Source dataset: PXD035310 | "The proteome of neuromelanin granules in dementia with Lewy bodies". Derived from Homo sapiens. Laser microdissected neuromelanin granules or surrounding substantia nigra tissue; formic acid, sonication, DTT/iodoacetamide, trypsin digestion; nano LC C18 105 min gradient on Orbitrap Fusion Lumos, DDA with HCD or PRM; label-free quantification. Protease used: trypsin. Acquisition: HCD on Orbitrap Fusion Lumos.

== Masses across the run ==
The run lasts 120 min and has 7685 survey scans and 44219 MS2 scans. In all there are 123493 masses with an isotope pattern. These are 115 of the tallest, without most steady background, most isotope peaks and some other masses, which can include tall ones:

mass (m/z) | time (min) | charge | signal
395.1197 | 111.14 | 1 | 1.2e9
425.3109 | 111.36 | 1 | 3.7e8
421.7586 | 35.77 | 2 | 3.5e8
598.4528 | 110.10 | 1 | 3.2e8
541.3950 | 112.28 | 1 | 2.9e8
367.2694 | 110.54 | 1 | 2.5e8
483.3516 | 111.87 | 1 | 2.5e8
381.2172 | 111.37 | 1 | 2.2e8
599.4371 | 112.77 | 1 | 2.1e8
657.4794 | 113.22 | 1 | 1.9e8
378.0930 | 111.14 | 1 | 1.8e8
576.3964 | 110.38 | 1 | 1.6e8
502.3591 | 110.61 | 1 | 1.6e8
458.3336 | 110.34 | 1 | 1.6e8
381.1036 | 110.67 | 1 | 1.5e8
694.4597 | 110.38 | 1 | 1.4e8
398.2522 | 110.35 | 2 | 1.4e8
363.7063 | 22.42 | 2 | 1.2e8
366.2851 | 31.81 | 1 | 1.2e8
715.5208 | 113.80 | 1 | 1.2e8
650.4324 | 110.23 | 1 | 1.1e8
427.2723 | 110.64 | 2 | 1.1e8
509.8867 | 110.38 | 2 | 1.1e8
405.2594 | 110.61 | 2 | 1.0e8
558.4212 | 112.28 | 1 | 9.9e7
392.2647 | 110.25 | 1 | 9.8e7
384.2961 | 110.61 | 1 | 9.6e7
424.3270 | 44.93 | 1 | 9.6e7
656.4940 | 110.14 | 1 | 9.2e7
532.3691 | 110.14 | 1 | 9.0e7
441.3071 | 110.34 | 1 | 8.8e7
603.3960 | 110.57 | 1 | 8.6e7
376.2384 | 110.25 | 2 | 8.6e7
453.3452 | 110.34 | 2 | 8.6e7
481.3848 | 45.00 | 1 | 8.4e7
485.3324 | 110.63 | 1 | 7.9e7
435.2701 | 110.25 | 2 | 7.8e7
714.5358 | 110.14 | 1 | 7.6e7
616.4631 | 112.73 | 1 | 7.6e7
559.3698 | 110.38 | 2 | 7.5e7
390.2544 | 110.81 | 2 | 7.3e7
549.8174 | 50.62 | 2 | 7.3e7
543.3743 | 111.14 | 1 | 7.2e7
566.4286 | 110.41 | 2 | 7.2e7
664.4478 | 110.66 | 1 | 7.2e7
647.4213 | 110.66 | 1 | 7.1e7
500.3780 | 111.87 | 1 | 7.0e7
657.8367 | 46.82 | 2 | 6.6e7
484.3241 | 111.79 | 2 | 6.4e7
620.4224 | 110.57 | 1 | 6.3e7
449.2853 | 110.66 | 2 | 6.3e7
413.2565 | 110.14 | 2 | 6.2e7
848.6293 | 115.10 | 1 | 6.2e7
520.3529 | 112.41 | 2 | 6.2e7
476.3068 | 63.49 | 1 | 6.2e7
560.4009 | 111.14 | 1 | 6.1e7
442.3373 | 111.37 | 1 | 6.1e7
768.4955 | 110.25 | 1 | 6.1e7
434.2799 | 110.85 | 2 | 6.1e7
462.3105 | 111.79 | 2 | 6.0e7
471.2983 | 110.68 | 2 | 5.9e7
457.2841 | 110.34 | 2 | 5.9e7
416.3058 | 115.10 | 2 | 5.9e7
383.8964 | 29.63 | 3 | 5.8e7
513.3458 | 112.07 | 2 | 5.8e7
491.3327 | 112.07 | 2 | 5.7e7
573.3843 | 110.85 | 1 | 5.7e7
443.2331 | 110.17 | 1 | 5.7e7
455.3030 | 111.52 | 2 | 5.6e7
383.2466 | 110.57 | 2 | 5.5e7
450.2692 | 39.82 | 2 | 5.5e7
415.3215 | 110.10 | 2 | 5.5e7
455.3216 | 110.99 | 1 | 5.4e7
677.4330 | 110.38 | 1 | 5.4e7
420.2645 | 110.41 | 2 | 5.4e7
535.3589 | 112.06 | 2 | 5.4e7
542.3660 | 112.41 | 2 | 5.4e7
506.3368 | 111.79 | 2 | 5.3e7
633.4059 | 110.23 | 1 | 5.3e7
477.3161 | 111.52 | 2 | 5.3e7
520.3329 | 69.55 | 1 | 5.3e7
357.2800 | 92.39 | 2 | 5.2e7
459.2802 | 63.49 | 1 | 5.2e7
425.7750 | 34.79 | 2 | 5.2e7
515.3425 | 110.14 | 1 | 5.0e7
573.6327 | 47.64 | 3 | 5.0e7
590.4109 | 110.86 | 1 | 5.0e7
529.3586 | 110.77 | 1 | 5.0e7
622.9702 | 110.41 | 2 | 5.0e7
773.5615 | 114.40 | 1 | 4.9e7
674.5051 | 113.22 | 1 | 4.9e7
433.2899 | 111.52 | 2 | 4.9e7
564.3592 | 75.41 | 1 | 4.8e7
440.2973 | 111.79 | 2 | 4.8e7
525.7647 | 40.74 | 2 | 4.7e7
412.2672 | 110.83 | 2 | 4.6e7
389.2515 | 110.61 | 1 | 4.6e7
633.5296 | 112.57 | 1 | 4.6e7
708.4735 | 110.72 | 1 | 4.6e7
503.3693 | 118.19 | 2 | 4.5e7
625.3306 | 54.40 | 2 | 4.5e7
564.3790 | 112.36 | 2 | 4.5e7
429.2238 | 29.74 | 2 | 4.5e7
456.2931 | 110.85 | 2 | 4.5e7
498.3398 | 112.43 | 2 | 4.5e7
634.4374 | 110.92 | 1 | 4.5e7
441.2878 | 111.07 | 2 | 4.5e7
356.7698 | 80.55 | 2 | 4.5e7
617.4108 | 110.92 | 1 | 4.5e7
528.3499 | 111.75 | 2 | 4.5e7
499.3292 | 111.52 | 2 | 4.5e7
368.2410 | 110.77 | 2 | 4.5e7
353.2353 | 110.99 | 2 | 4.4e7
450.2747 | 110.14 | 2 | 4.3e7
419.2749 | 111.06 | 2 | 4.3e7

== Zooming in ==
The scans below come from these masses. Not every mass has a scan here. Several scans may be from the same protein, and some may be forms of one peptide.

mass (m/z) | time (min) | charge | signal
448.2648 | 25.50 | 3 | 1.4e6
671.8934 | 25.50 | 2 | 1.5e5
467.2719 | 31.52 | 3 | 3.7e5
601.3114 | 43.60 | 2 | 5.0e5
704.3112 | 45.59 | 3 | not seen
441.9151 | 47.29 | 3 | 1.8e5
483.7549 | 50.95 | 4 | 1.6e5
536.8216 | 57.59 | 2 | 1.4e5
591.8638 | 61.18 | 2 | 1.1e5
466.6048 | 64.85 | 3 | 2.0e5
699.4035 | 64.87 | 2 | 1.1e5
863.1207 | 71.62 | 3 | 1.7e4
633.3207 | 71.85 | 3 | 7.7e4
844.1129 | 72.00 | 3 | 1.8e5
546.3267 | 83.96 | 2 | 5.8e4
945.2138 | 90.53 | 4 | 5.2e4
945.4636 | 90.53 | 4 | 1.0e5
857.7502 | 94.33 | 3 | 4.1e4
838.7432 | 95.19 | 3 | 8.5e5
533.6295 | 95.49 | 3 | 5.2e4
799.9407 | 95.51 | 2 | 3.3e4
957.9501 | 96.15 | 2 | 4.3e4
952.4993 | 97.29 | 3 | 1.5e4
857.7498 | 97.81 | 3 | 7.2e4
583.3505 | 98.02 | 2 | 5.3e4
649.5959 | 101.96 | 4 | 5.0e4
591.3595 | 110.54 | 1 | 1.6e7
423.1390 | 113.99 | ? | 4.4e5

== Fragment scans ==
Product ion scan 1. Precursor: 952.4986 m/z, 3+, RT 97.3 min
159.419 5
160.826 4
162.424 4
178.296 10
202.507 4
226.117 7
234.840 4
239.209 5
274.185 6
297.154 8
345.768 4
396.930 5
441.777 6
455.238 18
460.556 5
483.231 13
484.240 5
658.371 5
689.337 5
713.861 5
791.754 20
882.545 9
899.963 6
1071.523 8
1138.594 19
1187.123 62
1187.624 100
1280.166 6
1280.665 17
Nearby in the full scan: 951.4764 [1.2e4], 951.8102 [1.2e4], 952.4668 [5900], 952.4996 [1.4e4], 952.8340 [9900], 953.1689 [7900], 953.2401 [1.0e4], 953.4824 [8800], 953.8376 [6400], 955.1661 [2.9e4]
Peak labels: 274.185 y2 +VR, 882.545 y7, 441.777 y7++, 1138.594 y20++, 1187.123 y21++ +P, 1280.166 y22++ +W, 297.154 b3 +APQ, 483.231 b4 +W, 455.238 a4, 1187.624 y21++ iso1, 1280.665 y22++ iso1
Match: APQWPPYTAGAQQYVSLDLRPLEVR [60%]
Source protein: Acetylcholinesterase (ACHE, P22303), if the peptide is right

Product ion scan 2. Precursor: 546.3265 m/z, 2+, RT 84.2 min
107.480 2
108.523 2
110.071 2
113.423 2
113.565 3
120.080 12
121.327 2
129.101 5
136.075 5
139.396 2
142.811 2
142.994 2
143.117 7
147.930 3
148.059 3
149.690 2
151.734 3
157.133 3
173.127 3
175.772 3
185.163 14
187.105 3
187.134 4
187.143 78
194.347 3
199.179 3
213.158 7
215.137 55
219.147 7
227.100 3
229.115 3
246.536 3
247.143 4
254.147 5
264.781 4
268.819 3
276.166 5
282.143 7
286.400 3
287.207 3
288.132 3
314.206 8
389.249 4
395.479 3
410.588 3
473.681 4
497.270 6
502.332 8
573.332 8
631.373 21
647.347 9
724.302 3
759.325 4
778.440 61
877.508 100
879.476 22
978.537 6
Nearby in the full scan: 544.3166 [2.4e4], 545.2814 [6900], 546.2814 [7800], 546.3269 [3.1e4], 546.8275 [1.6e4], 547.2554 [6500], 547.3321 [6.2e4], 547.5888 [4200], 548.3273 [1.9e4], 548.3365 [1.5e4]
Peak labels: 276.166 y2 +TR, 389.249 y3 +L, 502.332 y4 +L, 631.373 y5 +E, 778.440 y6 +F, 877.508 y7 +V, 215.137 b2 +TI, 314.206 b3 +V, 187.143 a2, 185.163 int IV-CO, 213.158 int IV, 219.147 int VF-CO, 247.143 int VF, 120.080 imm. F
Match: TIVFELLTR [99%]
Source protein: Dual specificity calcium/calmodulin-dependent 3',5'-cyclic nucleotide phosphodiesterase 1B (PDE1B, Q01064)

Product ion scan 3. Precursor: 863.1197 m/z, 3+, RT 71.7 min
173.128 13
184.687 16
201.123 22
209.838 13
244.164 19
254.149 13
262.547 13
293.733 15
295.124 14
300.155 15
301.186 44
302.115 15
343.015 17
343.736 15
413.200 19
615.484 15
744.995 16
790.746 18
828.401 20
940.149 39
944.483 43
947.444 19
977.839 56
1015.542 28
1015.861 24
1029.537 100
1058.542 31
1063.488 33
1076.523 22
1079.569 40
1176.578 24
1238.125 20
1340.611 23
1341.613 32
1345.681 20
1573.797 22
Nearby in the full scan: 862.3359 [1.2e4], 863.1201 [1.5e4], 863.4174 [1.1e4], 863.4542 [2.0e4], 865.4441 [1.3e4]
Peak labels: 244.164 y2 +PK, 1058.542 y9, 1345.681 y12 +STV, 1573.797 y14 +DL, 944.483 y17++ +TNV, 1029.537 y19++ +GI, 201.123 b2 +IS, 413.200 b4-H2O, 173.128 a2
Match: ISTEVGITNVDLSTVDK[+57.0215]DQSIAPK [10%] or ISTEVGITNVDLSTVDKD[+57.0215]QSIAPK [10%] or ISTEVGITNVDLSTVD[+57.0215]KDQSIAPK [10%] or ISTEVGITNVDLSTVDKDQSIAPK[+57.0215] [5%]
The peaks do not settle the modification site.
Source protein: Dolichyl-diphosphooligosaccharide--protein glycosyltransferase subunit 2 (RPN2, P04844), if the peptide is right

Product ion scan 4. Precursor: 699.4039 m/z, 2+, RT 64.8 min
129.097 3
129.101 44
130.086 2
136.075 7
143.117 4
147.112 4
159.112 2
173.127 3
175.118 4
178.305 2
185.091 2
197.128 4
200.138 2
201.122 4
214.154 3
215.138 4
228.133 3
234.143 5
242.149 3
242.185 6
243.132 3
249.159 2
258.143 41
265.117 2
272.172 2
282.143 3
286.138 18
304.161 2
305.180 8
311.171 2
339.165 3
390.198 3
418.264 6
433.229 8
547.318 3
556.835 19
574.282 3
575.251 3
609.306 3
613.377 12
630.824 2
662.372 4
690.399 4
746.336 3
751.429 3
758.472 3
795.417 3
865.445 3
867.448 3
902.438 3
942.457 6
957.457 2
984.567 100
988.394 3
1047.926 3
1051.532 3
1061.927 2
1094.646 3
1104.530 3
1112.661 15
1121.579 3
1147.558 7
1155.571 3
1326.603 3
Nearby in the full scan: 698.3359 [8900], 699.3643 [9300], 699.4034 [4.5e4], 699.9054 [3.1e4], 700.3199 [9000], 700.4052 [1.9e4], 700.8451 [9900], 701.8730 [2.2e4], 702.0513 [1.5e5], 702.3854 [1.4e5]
Peak labels: 147.112 y1 +K, 234.143 y2 +S, 305.180 y3 +A, 418.264 y4 +L, 758.472 y7 +NLL, 984.567 y9 +PE, 1112.661 y10 +K, 556.835 y10++, 613.377 y11++ +L, 286.138 b2 +[+57.0215]-DL, 867.448 b7, 547.318 b9++ +LL, 129.101 y1-H2O, 130.086 y1-NH3, 1094.646 y10-H2O, 258.143 a2, 690.399 parent-H2O++, 200.138 int NL-CO, 228.133 int NL, 242.185 int LK
Match: [+57.0215]-DLKPENLLLASK [80%] or D[+57.0215]LKPENLLLASK [10%]
The peaks do not settle the modification site.
Source protein: Calcium/calmodulin-dependent protein kinase type II subunit alpha (CAMK2A, Q9UQM7) (or a close relative)

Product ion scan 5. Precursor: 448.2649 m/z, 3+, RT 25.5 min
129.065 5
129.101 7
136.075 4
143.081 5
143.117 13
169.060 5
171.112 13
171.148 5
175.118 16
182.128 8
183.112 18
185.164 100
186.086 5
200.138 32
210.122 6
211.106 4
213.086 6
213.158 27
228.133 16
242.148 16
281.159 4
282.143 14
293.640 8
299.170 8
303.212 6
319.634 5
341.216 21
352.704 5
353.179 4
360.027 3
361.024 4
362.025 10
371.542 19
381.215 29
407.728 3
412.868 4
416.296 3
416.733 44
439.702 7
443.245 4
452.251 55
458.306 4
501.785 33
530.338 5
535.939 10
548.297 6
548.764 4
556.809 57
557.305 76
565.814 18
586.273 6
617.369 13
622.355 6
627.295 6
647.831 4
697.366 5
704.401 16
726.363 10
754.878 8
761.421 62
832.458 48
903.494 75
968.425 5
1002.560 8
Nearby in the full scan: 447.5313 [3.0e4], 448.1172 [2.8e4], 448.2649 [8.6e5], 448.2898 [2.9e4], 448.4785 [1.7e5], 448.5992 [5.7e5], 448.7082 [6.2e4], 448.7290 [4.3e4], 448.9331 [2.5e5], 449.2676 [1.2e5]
Peak labels: 175.118 y1 +R, 303.212 y2 +K, 416.296 y3 +L, 530.338 y4 +N, 617.369 y5 +S, 704.401 y6 +S, 352.704 y6++, 761.421 y7 +G, 381.215 y7++, 832.458 y8 +A, 416.733 y8++, 903.494 y9 +A, 452.251 y9++, 1002.560 y10 +V, 501.785 y10++, 565.814 y11++ +Q, 622.355 y12++ +I, 213.158 b2 +VI, 341.216 b3 +Q, 200.138 y3-NH3++, 407.728 y8-H2O++, 443.245 y9-H2O++, 556.809 y11-H2O++, 557.305 y11-NH3++, 185.164 a2, 129.065 int AG, 143.081 int AA, 143.117 int VA-CO, 171.112 int VA, 228.133 int QV, 242.148 int IQ, 299.170 int QVA
Match: VIQVAAGSSNLKR [99%]
Source protein: Aldehyde dehydrogenase, mitochondrial (ALDH2, P05091)

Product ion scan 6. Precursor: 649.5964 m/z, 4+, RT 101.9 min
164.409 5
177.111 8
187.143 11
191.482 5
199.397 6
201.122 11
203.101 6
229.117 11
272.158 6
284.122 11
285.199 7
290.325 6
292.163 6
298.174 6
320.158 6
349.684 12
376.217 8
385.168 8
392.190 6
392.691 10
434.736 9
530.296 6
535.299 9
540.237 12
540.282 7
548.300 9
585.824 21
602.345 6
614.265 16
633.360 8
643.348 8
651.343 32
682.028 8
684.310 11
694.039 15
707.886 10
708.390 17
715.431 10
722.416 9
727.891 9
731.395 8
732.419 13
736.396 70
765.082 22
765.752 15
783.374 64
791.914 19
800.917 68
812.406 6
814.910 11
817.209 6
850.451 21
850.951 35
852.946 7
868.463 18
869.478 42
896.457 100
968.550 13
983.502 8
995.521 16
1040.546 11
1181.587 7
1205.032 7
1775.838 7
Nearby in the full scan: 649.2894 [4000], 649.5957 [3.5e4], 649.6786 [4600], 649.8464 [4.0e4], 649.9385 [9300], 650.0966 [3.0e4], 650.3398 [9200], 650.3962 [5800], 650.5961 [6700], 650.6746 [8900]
Peak labels: 376.217 y3 +TQK, 548.300 y5 +TA, 732.419 y7 +AI, 869.478 y8 +H, 968.550 y9 +V, 535.299 y10++ +T, 585.824 y11++ +T, 651.343 y12++ +M, 707.886 y13++ +L, 736.396 y14++ +G, 800.917 y15++ +E, 850.451 y16++ +V, 783.374 b7, 392.190 b7++, 896.457 b8 +I, 995.521 b9 +V, 1181.587 b11 +EG, 791.914 y15-H2O++, 868.463 a8, 201.122 int TV, 203.101 int TT, 229.117 int VE, 708.390 y13++ iso1, 850.951 y16++ iso1
Match: VIHDNFGIVEGLMTTVHAITATQK [99%]
Source protein: Glyceraldehyde-3-phosphate dehydrogenase (GAPDH, P04406)

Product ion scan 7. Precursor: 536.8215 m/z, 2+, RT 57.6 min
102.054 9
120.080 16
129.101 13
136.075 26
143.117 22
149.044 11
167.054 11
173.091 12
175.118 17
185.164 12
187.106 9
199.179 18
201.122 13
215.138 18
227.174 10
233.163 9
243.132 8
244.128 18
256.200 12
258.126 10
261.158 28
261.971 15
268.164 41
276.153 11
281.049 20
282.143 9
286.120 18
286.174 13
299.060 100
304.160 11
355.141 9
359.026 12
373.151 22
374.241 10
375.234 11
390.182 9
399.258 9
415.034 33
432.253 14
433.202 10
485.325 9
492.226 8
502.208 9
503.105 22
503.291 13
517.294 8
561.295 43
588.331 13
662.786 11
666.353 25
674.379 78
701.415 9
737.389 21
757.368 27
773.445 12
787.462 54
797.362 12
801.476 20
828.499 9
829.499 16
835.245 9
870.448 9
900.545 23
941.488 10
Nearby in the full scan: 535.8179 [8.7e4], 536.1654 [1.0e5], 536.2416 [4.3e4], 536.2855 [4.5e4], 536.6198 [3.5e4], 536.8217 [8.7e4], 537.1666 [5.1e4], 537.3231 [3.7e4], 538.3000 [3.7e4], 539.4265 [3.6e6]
Peak labels: 175.118 y1 +R, 432.253 y4 +SGI, 561.295 y5 +E, 674.379 y6 +L, 787.462 y7 +L, 900.545 y8 +L, 173.091 b2 +AT, 286.174 b3 +L, 399.258 b4 +L, 268.164 b3-H2O, 102.054 imm. E
Match: ATLLLESGIR [99%]
Source protein: Ribosome quality control complex subunit NEMF (NEMF, O60524)
Probable second peptide in the scan: KLEAAEDIAYQLSR (3+, m/z 536.29): 375.234 y3, 503.291 y4, 666.353 y5, 737.389 y6, 757.368 b7, 870.448 b8, 941.488 b9

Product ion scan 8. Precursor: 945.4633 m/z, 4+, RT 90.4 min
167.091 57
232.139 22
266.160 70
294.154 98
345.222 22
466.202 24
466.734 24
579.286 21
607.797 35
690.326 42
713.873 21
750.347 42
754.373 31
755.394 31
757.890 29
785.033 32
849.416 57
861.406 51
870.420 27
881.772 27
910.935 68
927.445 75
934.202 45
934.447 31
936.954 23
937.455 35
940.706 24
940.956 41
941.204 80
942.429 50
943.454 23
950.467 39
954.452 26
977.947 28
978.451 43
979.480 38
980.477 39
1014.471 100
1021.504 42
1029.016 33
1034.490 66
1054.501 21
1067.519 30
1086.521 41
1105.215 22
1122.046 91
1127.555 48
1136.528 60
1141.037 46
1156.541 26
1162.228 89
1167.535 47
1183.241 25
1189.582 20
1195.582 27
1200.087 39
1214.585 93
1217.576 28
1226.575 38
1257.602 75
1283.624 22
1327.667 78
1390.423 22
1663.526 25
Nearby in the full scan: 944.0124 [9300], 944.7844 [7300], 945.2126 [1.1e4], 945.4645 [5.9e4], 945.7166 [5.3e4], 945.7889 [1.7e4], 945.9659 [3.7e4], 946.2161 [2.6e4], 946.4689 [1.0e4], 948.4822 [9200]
Peak labels: 232.139 y2 +GR, 345.222 y3 +I, 755.394 y6 +HC[+57.0215]I, 870.420 y7 +D, 927.445 y8 +G, 1014.471 y9 +S, 1127.555 y10 +L, 1214.585 y11 +S, 607.797 y11++, 1327.667 y12 +I, 713.873 y13++ +V, 979.480 y18++, 1029.016 y19++ +V, 1086.521 y20++ +D, 1122.046 y21++ +A, 1200.087 y23++ +GV, 1257.602 y24++ +D, 1067.519 y30+++, 294.154 b3 +HVG, 579.286 b6 +DLG, 785.033 b23+++, 1226.575 b24++ +V, 1054.501 b31+++, 1217.576 b24-H2O++, 266.160 a3, 940.956 parent-H2O++++, 941.204 parent-NH3++++
Match: HVGDLGNVTADK[+58.0055]DGVADVSIEDSVISLSGDHC[+57.0215]IIGR [65%]
Source protein: Superoxide dismutase [Cu-Zn] (SOD1, P00441), if the peptide is right

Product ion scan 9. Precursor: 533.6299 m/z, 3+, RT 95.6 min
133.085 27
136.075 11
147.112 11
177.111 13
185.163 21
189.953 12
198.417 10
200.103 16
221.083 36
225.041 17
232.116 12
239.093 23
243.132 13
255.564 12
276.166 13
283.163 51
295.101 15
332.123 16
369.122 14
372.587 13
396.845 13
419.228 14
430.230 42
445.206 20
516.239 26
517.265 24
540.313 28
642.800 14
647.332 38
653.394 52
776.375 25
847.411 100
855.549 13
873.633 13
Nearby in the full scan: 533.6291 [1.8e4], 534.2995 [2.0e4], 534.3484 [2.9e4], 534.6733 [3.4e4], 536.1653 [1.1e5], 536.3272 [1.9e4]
Peak labels: 276.166 y2 +TR, 647.332 y5 +LEE, 776.375 y6 +E, 847.411 y7 +A, 200.103 b2 +AQ, 540.313 b5 +VLQ, 653.394 b6 +L, 516.239 y4-H2O
Match: AQVLQLVAELEETR [99%]
Source protein: Coiled-coil domain-containing protein 136 (CCDC136, Q96JN2)

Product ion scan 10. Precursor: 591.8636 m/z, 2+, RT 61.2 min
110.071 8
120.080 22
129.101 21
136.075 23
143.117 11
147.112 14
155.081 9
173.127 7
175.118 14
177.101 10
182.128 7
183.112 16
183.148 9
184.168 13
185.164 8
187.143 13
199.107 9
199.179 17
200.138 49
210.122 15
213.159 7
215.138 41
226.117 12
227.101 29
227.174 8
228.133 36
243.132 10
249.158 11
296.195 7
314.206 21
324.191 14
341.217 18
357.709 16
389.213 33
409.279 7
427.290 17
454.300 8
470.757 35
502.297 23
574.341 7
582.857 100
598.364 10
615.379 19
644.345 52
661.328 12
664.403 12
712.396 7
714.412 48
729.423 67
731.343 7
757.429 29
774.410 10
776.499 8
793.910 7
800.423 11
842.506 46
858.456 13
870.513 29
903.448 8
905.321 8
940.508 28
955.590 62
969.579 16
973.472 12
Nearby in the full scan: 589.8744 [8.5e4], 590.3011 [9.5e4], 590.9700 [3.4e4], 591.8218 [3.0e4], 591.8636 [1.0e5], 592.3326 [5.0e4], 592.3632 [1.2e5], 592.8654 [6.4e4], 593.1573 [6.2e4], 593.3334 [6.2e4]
Peak labels: 147.112 y1 +K, 389.213 y3 +NQ, 502.297 y4 +I, 615.379 y5 +L, 729.423 y6 +N, 842.506 y7 +I, 955.590 y8 +I, 228.133 b2 +QV, 341.217 b3 +I, 454.300 b4 +I, 129.101 y1-H2O, 712.396 y6-NH3, 210.122 b2-H2O, 324.191 b3-NH3, 664.403 b6-NH3, 776.499 b7-H2O, 200.138 a2, 582.857 parent-H2O++, 185.164 int VI-CO, 199.179 int II-CO, 213.159 int VI, 227.174 int II
Match: QVIINLINQK [99%]
Source protein: Phosphatidylinositol-3-phosphatase SAC1 (SACM1L, Q9NTJ5)

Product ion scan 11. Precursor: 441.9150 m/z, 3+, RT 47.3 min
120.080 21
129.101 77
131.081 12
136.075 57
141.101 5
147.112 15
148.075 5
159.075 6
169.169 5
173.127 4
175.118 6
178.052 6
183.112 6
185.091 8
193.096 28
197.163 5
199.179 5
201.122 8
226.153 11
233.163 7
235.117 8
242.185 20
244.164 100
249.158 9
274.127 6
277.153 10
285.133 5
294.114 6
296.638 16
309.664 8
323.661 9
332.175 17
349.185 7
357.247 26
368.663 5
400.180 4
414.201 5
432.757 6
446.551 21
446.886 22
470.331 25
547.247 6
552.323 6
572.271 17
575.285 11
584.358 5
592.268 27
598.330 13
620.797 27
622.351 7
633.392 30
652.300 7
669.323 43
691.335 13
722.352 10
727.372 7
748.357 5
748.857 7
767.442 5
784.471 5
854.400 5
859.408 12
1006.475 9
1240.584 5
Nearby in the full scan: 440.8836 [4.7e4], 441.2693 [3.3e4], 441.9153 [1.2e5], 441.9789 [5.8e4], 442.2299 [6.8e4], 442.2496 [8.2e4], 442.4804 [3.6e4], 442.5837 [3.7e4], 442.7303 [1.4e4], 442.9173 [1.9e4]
Peak labels: 147.112 y1 +K, 244.164 y2 +P, 357.247 y3 +L, 470.331 y4 +L, 633.392 y5 +Y, 552.323 y9++, 349.185 b2 +[+57.0215]-YK, 592.268 b4 +QD, 296.638 b4++, 691.335 b5 +V, 854.400 b6 +Y, 129.101 y1-H2O, 226.153 y2-H2O, 193.096 a1, 136.075 imm. Y
Match: [+57.0215]-YKQDVYLLPK [85%]
Source protein: S-adenosylhomocysteine hydrolase-like protein 1 (AHCYL1, O43865) (or a close relative)

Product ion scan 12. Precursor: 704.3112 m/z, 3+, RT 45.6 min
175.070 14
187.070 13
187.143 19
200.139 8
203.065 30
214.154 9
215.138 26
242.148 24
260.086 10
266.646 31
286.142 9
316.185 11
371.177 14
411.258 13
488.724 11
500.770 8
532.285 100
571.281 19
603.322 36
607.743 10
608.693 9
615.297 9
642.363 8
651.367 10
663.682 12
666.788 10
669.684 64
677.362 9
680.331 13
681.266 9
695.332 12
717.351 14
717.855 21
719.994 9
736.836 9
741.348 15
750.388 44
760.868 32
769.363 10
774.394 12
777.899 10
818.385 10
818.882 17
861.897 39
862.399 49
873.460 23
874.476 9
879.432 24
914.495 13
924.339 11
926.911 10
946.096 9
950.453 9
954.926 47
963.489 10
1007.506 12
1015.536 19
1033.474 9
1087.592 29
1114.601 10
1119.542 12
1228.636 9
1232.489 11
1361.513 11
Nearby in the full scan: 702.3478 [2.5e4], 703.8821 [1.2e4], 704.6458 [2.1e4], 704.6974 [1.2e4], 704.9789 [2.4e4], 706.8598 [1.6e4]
Peak labels: 532.285 y4, 266.646 y4++, 603.322 y5 +A, 750.388 y6 +F, 879.432 y7 +E, 717.351 y12++, 760.868 y13++ +S, 818.385 y14++ +D, 861.897 y15++ +S, 954.926 y17++ +GE, 203.065 b2 +SD, 260.086 b3 +G, 1232.489 b12, 681.266 b13++ +E, 862.399 y7-NH3, 607.743 b12-H2O++, 175.070 a2, 187.070 int GE, 717.855 y12++ iso1, 818.882 y14++ iso1
Match: SDGESDSPEKEAEFAPYPR [99%]
Source protein: Amyloid-beta A4 precursor protein-binding family A member 1 (APBA1, Q02410)

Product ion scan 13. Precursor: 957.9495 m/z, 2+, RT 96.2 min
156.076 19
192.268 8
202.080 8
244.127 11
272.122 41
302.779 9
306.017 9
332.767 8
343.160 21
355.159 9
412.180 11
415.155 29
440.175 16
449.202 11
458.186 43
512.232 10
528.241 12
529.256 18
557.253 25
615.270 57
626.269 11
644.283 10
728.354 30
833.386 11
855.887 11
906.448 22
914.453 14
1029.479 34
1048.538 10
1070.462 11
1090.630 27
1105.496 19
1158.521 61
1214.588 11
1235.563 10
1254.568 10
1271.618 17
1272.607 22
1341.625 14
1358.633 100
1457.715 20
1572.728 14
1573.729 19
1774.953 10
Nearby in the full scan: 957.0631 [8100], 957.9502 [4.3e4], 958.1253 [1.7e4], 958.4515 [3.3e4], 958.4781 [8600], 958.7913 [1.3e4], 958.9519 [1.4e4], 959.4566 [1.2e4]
Peak labels: 156.076 y1 +H, 415.155 y4 +SGD, 528.241 y5 +L, 615.270 y6 +S, 728.354 y7 +I, 914.453 y9 +SV, 1029.479 y10 +D, 1158.521 y11 +E, 1358.633 y13 +SI, 1457.715 y14 +V, 1572.728 y15 +D, 272.122 b3 +DGV, 343.160 b4 +A, 458.186 b5 +D, 557.253 b6 +V, 644.283 b7 +S, 440.175 b5-H2O, 626.269 b7-H2O, 1070.462 b11-H2O, 244.127 a3, 529.256 a6, 1573.729 y15 iso1
Match: DGVADVSIEDSVISLSGDH [99%]
Source protein: Superoxide dismutase [Cu-Zn] (SOD1, P00441)

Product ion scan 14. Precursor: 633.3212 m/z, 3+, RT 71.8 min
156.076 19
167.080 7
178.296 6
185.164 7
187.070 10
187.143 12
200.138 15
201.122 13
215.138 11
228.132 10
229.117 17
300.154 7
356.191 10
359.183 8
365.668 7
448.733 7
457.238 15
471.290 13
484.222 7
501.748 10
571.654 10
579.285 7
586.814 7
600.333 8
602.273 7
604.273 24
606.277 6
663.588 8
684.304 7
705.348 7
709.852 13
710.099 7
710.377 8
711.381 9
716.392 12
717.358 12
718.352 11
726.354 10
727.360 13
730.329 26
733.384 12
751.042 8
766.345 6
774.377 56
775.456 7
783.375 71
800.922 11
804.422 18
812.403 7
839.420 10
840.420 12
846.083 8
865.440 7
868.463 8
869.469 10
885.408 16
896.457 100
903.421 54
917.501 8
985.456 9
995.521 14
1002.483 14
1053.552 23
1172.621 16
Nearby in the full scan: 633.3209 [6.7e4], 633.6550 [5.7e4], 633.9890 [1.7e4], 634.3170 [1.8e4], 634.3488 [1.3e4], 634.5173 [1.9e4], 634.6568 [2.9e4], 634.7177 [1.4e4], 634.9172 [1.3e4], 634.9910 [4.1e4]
Against scan 6, the neutral mass is about 697.41 Da lighter. Shared peaks include scan 6's b7, b8 and b9. Shifted by that mass, divided by the ion's charge: scan 6's y13++ to 359.183 (y6++ here), y16++ to 501.748 (y9++ here).
Peak labels: 156.076 y1 +H, 356.191 y3 +TV, 457.238 y4 +T, 604.273 y5 +M[+15.9949], 717.358 y6 +L, 359.183 y6++, 774.377 y7 +G, 903.421 y8 +E, 1002.483 y9 +V, 501.748 y9++, 579.285 b5, 726.354 b6 +F, 783.375 b7 +G, 896.457 b8 +I, 448.733 b8++, 995.521 b9 +V, 710.377 y7-CH4SO, 839.420 y8-CH4SO, 885.408 y8-H2O, 766.345 b7-NH3, 185.164 a2, 868.463 a8, 187.070 int EG, 201.122 int TV, 229.117 int VE, 300.154 int EGL
Match: VIHDNFGIVEGLM[+15.9949]TTVH [99%]
Source protein: Glyceraldehyde-3-phosphate dehydrogenase (GAPDH, P04406)

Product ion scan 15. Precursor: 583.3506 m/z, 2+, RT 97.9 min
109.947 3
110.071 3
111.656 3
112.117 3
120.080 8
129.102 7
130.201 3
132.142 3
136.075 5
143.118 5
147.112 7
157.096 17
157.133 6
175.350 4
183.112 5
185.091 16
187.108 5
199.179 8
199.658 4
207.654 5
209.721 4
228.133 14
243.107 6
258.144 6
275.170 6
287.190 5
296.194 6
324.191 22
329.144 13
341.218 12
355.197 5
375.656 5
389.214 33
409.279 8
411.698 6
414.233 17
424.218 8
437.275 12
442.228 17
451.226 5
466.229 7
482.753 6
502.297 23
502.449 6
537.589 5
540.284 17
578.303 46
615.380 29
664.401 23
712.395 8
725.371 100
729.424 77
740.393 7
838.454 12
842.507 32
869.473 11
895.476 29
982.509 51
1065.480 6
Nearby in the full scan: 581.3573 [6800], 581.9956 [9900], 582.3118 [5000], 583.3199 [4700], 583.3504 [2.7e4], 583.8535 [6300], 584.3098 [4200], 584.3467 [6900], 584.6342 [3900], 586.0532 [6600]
Against scan 10, this peptide measures about 17.03 Da lighter. The peaks in common include scan 10's y1, y3, y4, y5, y6 and y7. Shifted by that mass: scan 10's b3 to 324.191, b4 to 437.275.
Peak labels: 147.112 y1 +K, 275.170 y2 +Q, 389.214 y3 +N, 502.297 y4 +I, 615.380 y5 +L, 729.424 y6 +N, 842.507 y7 +I, 324.191 b3 +[-17.0265]-QVI, 437.275 b4 +I, 664.401 b6 +NL, 129.102 y1-H2O, 258.144 y2-NH3, 712.395 y6-NH3, 183.112 a2, 296.194 a3, 409.279 a4, 341.218 int IIN
Match: [-17.0265]-QVIINLINQK [99%]
Source protein: Phosphatidylinositol-3-phosphatase SAC1 (SACM1L, Q9NTJ5)

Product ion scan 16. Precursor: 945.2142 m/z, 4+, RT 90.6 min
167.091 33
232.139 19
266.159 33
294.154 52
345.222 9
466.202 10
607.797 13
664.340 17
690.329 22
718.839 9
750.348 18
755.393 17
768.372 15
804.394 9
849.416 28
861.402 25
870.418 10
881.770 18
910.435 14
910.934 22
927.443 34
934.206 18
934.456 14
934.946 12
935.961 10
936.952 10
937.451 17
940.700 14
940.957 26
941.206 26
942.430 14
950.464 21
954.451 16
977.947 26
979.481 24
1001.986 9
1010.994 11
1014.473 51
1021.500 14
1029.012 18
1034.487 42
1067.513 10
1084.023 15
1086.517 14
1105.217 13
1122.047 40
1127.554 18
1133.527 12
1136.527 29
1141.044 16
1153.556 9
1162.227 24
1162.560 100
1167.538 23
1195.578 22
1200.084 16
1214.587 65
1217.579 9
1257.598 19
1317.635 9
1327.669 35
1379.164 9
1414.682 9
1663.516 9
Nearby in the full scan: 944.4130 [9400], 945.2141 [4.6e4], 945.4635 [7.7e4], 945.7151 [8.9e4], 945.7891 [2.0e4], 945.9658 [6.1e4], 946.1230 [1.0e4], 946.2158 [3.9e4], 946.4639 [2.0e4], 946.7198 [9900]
Peak labels: 232.139 y2 +GR, 345.222 y3 +I, 755.393 y6 +HC[+57.0215]I, 870.418 y7 +D, 927.443 y8 +G, 1014.473 y9 +S, 1127.554 y10 +L, 1214.587 y11 +S, 607.797 y11++, 1327.669 y12 +I, 664.340 y12++, 935.961 y17++, 979.481 y18++ +S, 1029.012 y19++ +V, 1086.517 y20++ +D, 1122.047 y21++ +A, 1200.084 y23++ +GV, 1257.598 y24++ +D, 1379.164 y26++ +DK, 1414.682 y27++ +A, 1162.227 y34+++, 294.154 b2 +H[+57.0215]V, 466.202 b4 +GD, 750.348 b7 +LGN, 849.416 b8 +V, 950.464 b9 +T, 1021.500 b10 +A, 1136.527 b11 +D, 690.329 b13++ +KD, 718.839 b14++ +G, 768.372 b15++ +V, 861.402 b17++ +AD, 910.934 b18++ +V, 954.451 b19++ +S, 1010.994 b20++ +I, 1001.986 b20-H2O++, 1167.538 b23-H2O++, 167.091 a1, 266.159 a2, 940.700 parent-H2O++++, 940.957 parent-NH3++++, 941.206 parent-NH3++++ iso1
Match: H[+57.0215]VGDLGNVTADKDGVADVSIEDSVISLSGDHC[+57.0215]IIGR [65%]
Source protein: Superoxide dismutase [Cu-Zn] (SOD1, P00441), if the peptide is right

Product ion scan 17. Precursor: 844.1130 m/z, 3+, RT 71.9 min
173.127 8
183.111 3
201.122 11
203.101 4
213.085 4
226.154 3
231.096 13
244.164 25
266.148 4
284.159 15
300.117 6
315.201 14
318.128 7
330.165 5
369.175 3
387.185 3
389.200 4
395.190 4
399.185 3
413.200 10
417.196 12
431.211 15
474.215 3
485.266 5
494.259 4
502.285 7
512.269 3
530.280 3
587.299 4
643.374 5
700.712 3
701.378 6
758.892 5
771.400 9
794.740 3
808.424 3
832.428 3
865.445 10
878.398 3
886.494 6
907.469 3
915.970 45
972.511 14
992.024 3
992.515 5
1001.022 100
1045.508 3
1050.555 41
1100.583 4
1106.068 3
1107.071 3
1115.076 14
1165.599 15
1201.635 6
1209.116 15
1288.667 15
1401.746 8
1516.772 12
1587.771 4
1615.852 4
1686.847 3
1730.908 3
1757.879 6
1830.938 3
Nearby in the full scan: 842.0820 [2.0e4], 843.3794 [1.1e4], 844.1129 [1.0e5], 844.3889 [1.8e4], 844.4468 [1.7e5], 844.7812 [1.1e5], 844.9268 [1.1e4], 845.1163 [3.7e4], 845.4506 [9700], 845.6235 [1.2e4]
Peak labels: 244.164 y2 +PK, 315.201 y3 +A, 643.374 y6 +QSI, 886.494 y8 +KD, 1100.583 y10 +VD, 1201.635 y11 +T, 1288.667 y12 +S, 1401.746 y13 +L, 701.378 y13++, 1516.772 y14 +D, 758.892 y14++, 1615.852 y15 +V, 808.424 y15++, 865.445 y16++ +N, 1830.938 y17 +T, 915.970 y17++, 972.511 y18++ +I, 1001.022 y19++ +G, 1050.555 y20++ +V, 1115.076 y21++ +E, 1165.599 y22++ +T, 1209.116 y23++ +S, 201.122 b2 +IS, 431.211 b4 +TE, 530.280 b5 +V, 587.299 b6 +G, 226.154 y2-H2O, 992.024 y19-H2O++, 992.515 y19-NH3++, 1106.068 y21-H2O++, 183.111 b2-H2O, 284.159 b3-H2O, 413.200 b4-H2O, 512.269 b5-H2O, 173.127 a2, 502.285 a5, 203.101 int TE-CO, 213.085 int TE-H2O, 231.096 int TE, 300.117 int STE-H2O, 318.128 int STE, 330.165 int TEV, 387.185 int TEVG, 417.196 int STEV
Match: ISTEVGITNVDLSTVDKDQSIAPK [99%]
Source protein: Dolichyl-diphosphooligosaccharide--protein glycosyltransferase subunit 2 (RPN2, P04844)

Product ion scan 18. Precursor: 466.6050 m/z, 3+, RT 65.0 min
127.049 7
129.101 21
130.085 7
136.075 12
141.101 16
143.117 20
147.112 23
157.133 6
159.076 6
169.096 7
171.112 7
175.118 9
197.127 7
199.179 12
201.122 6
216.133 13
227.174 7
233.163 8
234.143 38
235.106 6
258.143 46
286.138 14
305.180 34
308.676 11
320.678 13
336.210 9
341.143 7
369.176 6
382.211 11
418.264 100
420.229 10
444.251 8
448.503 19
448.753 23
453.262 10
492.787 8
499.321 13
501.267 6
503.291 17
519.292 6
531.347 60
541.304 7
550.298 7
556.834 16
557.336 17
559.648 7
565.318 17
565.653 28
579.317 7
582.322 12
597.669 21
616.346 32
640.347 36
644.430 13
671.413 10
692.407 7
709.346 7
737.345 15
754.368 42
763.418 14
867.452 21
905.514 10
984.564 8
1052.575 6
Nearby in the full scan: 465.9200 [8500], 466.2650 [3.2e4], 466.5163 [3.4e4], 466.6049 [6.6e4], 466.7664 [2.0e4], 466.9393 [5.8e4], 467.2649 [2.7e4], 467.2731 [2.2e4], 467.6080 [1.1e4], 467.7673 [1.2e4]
Peak labels: 147.112 y1 +K, 234.143 y2 +S, 305.180 y3 +A, 418.264 y4 +L, 531.347 y5 +L, 644.430 y6 +L, 984.564 y9 +PEN, 492.787 y9++, 556.834 y10++ +K, 286.138 b2 +[+57.0215]-DL, 754.368 b6, 867.452 b7 +L, 129.101 y1-H2O, 130.085 y1-NH3, 216.133 y2-H2O, 201.122 y4-NH3++, 737.345 b6-NH3, 369.176 b6-NH3++, 258.143 a2, 159.076 int AS, 199.179 int LL-CO, 227.174 int LL, 341.143 int PEN, 557.336 y10++ iso1
Match: [+57.0215]-DLKPENLLLASK [65%] or D[+57.0215]LKPENLLLASK [5%]
The peaks do not settle the modification site.
Source protein: Calcium/calmodulin-dependent protein kinase type II subunit alpha (CAMK2A, Q9UQM7) (or a close relative), if the peptide is right

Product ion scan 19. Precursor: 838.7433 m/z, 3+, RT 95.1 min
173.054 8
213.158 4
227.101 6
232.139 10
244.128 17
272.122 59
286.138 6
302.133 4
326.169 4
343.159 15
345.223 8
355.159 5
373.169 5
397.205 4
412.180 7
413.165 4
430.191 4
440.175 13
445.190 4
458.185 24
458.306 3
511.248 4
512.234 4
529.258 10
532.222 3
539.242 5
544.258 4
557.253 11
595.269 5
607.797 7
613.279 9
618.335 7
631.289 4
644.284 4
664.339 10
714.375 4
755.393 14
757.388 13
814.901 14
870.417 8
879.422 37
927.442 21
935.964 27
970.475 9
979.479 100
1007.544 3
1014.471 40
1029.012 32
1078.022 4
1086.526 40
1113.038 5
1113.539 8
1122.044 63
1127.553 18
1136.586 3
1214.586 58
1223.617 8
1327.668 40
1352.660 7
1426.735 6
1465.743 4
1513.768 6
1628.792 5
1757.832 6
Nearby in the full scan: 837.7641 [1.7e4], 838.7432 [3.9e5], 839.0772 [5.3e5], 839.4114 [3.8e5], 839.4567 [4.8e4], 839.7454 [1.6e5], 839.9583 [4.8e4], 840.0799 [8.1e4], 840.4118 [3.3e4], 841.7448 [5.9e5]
Compared with scan 13, the neutral mass is about 599.32 Da heavier. Recurring here: scan 13's b3, b4, b5, b6 and b7. Shifted by that mass: that scan's y1 to 755.393 (y6 here), y4 to 1014.471 (y9 here), y5 to 1127.553 (y10 here), y6 to 1214.586 (y11 here), y7 to 1327.668 (y12 here).
Peak labels: 232.139 y2 +GR, 345.223 y3 +I, 458.306 y4 +I, 618.335 y5 +C[+57.0215], 755.393 y6 +H, 870.417 y7 +D, 927.442 y8 +G, 1014.471 y9 +S, 1127.553 y10 +L, 1214.586 y11 +S, 607.797 y11++, 1327.668 y12 +I, 664.339 y12++, 1426.735 y13 +V, 1513.768 y14 +S, 757.388 y14++, 1628.792 y15 +D, 814.901 y15++, 1757.832 y16 +E, 879.422 y16++, 935.964 y17++ +I, 979.479 y18++ +S, 1029.012 y19++ +V, 1086.526 y20++ +D, 1122.044 y21++ +A, 173.054 b2 +DG, 272.122 b3 +V, 343.159 b4 +A, 458.185 b5 +D, 557.253 b6 +V, 644.284 b7 +S, 970.475 y18-H2O++, 1078.022 y20-NH3++, 1113.038 y21-H2O++, 1113.539 y21-NH3++, 440.175 b5-H2O, 539.242 b6-H2O, 244.128 a3, 430.191 a5, 529.258 a6, 213.158 int VI, 286.138 int VAD, 302.133 int DVS, 373.169 int ADVS, 445.190 int SIED
Match: DGVADVSIEDSVISLSGDHC[+57.0215]IIGR [99%]
Source protein: Superoxide dismutase [Cu-Zn] (SOD1, P00441)

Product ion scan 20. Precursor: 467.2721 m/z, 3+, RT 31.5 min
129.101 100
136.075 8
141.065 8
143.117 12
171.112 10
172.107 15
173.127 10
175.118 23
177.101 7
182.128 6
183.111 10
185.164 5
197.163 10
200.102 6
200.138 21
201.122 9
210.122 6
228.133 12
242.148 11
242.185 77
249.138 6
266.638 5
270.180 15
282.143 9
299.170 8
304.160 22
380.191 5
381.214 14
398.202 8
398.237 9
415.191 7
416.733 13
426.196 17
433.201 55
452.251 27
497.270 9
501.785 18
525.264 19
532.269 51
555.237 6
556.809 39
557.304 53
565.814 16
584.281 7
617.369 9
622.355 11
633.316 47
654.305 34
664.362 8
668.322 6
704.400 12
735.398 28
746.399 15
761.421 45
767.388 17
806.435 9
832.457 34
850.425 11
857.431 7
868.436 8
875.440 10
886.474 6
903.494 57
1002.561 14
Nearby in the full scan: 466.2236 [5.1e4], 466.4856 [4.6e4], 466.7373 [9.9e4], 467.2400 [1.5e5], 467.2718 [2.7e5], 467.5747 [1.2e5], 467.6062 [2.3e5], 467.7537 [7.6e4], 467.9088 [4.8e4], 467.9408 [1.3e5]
Against scan 5, this peptide measures about 57.02 Da heavier. Recurring here: that scan's y8, y8++, y9, y9++, y10, y10++, y11++ and y12++. Moved by the same mass: scan 5's b2 to 270.180, b3 to 398.237.
Peak labels: 175.118 y1 +R, 617.369 y5, 704.400 y6 +S, 761.421 y7 +G, 381.214 y7++, 832.457 y8 +A, 416.733 y8++, 903.494 y9 +A, 452.251 y9++, 1002.561 y10 +V, 501.785 y10++, 565.814 y11++ +Q, 622.355 y12++ +I, 270.180 b2 +[+57.0215]-VI, 398.237 b3 +Q, 200.138 y3-NH3++, 886.474 y9-NH3, 556.809 y11-H2O++, 557.304 y11-NH3++, 129.101 a1, 242.185 a2, 143.117 int VA-CO, 171.112 int VA, 200.102 int AAG, 228.133 int QV, 242.148 int IQ, 299.170 int QVA
Match: [+57.0215]-VIQVAAGSSNLKR [65%]
Source protein: Aldehyde dehydrogenase, mitochondrial (ALDH2, P05091), if the peptide is right

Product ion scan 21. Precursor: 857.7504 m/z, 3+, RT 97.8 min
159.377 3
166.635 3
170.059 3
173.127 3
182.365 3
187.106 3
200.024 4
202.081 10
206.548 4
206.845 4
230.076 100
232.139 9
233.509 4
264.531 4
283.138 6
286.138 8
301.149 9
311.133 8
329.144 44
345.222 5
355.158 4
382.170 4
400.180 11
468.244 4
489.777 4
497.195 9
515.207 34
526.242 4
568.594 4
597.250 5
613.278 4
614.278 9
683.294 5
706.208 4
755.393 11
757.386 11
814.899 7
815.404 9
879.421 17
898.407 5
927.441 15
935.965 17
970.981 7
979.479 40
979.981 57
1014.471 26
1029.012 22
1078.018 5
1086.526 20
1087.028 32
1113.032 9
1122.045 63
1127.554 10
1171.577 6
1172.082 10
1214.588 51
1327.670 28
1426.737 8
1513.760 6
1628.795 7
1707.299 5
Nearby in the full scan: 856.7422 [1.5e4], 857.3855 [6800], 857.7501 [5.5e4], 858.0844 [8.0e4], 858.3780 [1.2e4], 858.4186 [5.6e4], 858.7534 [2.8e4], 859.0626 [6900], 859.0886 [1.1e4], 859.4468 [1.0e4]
Peak labels: 232.139 y2 +GR, 345.222 y3 +I, 755.393 y6 +HC[+57.0215]I, 927.441 y8 +GD, 1014.471 y9 +S, 1127.554 y10 +L, 1214.588 y11 +S, 1327.670 y12 +I, 1426.737 y13 +V, 1513.760 y14 +S, 757.386 y14++, 1628.795 y15 +D, 814.899 y15++, 879.421 y16++ +E, 935.965 y17++ +I, 979.479 y18++ +S, 1029.012 y19++ +V, 1086.526 y20++ +D, 1122.045 y21++ +A, 1171.577 y22++ +V, 230.076 b2 +[+57.0215]-DG, 329.144 b3 +V, 400.180 b4 +A, 515.207 b5 +D, 614.278 b6 +V, 1078.018 y20-NH3++, 1113.032 y21-H2O++, 311.133 b3-H2O, 382.170 b4-H2O, 497.195 b5-H2O, 683.294 b7-H2O, 202.081 a2, 301.149 a3, 187.106 int VS, 286.138 int VAD, 815.404 y15++ iso1, 979.981 y18++ iso1, 1087.028 y20++ iso1, 1172.082 y22++ iso1
Match: [+57.0215]-DGVADVSIEDSVISLSGDHC[+57.0215]IIGR [40%] or D[+57.0215]GVADVSIEDSVISLSGDHC[+57.0215]IIGR [25%]
The peaks do not settle the modification site.
Source protein: Superoxide dismutase [Cu-Zn] (SOD1, P00441), if the peptide is right

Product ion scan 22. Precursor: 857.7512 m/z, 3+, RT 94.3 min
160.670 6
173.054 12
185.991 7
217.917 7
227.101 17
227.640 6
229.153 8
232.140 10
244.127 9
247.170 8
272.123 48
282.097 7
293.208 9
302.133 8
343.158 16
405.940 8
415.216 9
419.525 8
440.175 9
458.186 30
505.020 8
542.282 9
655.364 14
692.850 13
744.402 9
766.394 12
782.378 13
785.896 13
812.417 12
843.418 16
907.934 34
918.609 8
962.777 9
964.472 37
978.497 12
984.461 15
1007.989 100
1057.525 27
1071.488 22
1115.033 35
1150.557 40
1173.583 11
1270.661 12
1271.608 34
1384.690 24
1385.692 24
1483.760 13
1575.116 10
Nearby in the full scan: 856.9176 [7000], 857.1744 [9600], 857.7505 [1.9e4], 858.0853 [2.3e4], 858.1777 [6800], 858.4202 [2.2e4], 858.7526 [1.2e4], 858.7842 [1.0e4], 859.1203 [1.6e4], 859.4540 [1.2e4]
Compared with scan 19, this peptide measures about 57.02 Da heavier. Shared peaks include scan 19's b2, b3, b4, b5 and y2. Moved by the same mass: scan 19's y6 to 812.417, y8 to 984.461, y9 to 1071.488, y11 to 1271.608, y12 to 1384.690.
Peak labels: 232.140 y2 +GR, 812.417 y6, 984.461 y8 +GD, 1071.488 y9 +S, 1271.608 y11 +SL, 1384.690 y12 +I, 692.850 y12++, 1483.760 y13 +V, 785.896 y14++ +S, 843.418 y15++ +D, 907.934 y16++ +E, 964.472 y17++ +I, 1007.989 y18++ +S, 1057.525 y19++ +V, 1115.033 y20++ +D, 1150.557 y21++ +A, 173.054 b2 +DG, 272.123 b3 +V, 343.158 b4 +A, 458.186 b5 +D, 440.175 b5-H2O, 244.127 a3, 302.133 int DVS, 415.216 int DVSI, 1385.692 y12 iso1
Match: DGVADVSIEDSVISLSGDH[+57.0215]C[+57.0215]IIGR [70%]
Source protein: Superoxide dismutase [Cu-Zn] (SOD1, P00441), if the peptide is right

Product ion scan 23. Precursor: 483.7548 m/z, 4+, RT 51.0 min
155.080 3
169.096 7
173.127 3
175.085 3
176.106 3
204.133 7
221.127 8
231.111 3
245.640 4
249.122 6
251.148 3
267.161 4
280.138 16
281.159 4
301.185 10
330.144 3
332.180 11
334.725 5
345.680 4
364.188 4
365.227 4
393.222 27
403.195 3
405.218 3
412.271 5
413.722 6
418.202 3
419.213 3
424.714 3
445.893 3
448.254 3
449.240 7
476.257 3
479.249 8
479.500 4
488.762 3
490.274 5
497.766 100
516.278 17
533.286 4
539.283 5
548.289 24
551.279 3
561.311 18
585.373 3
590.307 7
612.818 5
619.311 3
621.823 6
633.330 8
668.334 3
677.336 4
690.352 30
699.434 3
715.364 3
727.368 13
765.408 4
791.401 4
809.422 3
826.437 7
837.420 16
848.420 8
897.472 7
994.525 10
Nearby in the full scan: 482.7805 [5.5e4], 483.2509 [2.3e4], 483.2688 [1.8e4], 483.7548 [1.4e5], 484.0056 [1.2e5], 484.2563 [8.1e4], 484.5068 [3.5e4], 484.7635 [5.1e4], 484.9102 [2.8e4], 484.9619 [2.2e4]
Peak labels: 809.422 y6, 405.218 y6++, 727.368 b7, 364.188 b7++, 826.437 b8 +V, 413.722 b8++, 994.525 b10 +PA, 497.766 b10++, 488.762 b10-H2O++, 479.249 parent-H2O++++, 479.500 parent-NH3++++
Match: LERAEAGVPAEFSIWTR [50%]
Source protein: Filamin-A (FLNA, P21333), if the peptide is right

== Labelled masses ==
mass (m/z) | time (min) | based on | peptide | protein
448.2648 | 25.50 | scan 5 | VIQVAAGSSNLKR | ALDH2
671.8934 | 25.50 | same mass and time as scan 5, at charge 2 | VIQVAAGSSNLKR | ALDH2
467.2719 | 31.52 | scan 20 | [+57.0215]-VIQVAAGSSNLKR (uncertain) | ALDH2, if the peptide is right
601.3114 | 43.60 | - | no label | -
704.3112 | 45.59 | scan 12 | SDGESDSPEKEAEFAPYPR | APBA1
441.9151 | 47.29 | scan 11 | [+57.0215]-YKQDVYLLPK | AHCYL1 (or a close relative)
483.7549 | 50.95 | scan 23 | LERAEAGVPAEFSIWTR (uncertain) | FLNA, if the peptide is right
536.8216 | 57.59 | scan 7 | ATLLLESGIR | NEMF
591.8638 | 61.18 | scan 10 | QVIINLINQK | SACM1L
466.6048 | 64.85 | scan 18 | [+57.0215]-DLKPENLLLASK (uncertain) | CAMK2A (or a close relative), if the peptide is right
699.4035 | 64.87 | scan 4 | [+57.0215]-DLKPENLLLASK (site uncertain) | CAMK2A (or a close relative)
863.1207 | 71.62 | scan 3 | ISTEVGITNVDLSTVDK[+57.0215]DQSIAPK (only a guess) | RPN2, if the peptide is right
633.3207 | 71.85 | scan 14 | VIHDNFGIVEGLM[+15.9949]TTVH | GAPDH
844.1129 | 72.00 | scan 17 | ISTEVGITNVDLSTVDKDQSIAPK | RPN2
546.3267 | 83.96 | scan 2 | TIVFELLTR | PDE1B
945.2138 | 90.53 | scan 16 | H[+57.0215]VGDLGNVTADKDGVADVSIEDSVISLSGDHC[+57.0215]IIGR (uncertain) | SOD1, if the peptide is right
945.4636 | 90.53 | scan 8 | HVGDLGNVTADK[+58.0055]DGVADVSIEDSVISLSGDHC[+57.0215]IIGR (uncertain) | SOD1, if the peptide is right
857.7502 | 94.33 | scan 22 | DGVADVSIEDSVISLSGDH[+57.0215]C[+57.0215]IIGR (uncertain) | SOD1, if the peptide is right
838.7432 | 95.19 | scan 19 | DGVADVSIEDSVISLSGDHC[+57.0215]IIGR | SOD1
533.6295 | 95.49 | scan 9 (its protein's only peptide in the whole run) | AQVLQLVAELEETR | CCDC136 (rests on one peptide)
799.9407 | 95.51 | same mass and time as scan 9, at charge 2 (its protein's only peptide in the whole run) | AQVLQLVAELEETR | CCDC136 (rests on one peptide)
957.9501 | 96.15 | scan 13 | DGVADVSIEDSVISLSGDH | SOD1
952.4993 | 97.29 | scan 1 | APQWPPYTAGAQQYVSLDLRPLEVR (uncertain) | ACHE, if the peptide is right
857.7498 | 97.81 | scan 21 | [+57.0215]-DGVADVSIEDSVISLSGDHC[+57.0215]IIGR (only a guess) | SOD1, if the peptide is right
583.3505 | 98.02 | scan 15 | [-17.0265]-QVIINLINQK | SACM1L
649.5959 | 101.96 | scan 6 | VIHDNFGIVEGLMTTVHAITATQK | GAPDH
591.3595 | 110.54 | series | probably an ethoxylated polymer, in a series 44.026 Da apart in neutral mass | -
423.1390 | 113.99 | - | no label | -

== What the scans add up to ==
- Scans 6 and 14: 2 peptides of Glyceraldehyde-3-phosphate dehydrogenase (GAPDH, P04406). These scans cover residues 163-186 of its 335 residues.
- Scans 13 and 19: 2 peptides of Superoxide dismutase [Cu-Zn] (SOD1, P00441). These scans cover residues 93-116 of its 154 residues. Scans 8, 16, 21 and 22 may belong here too.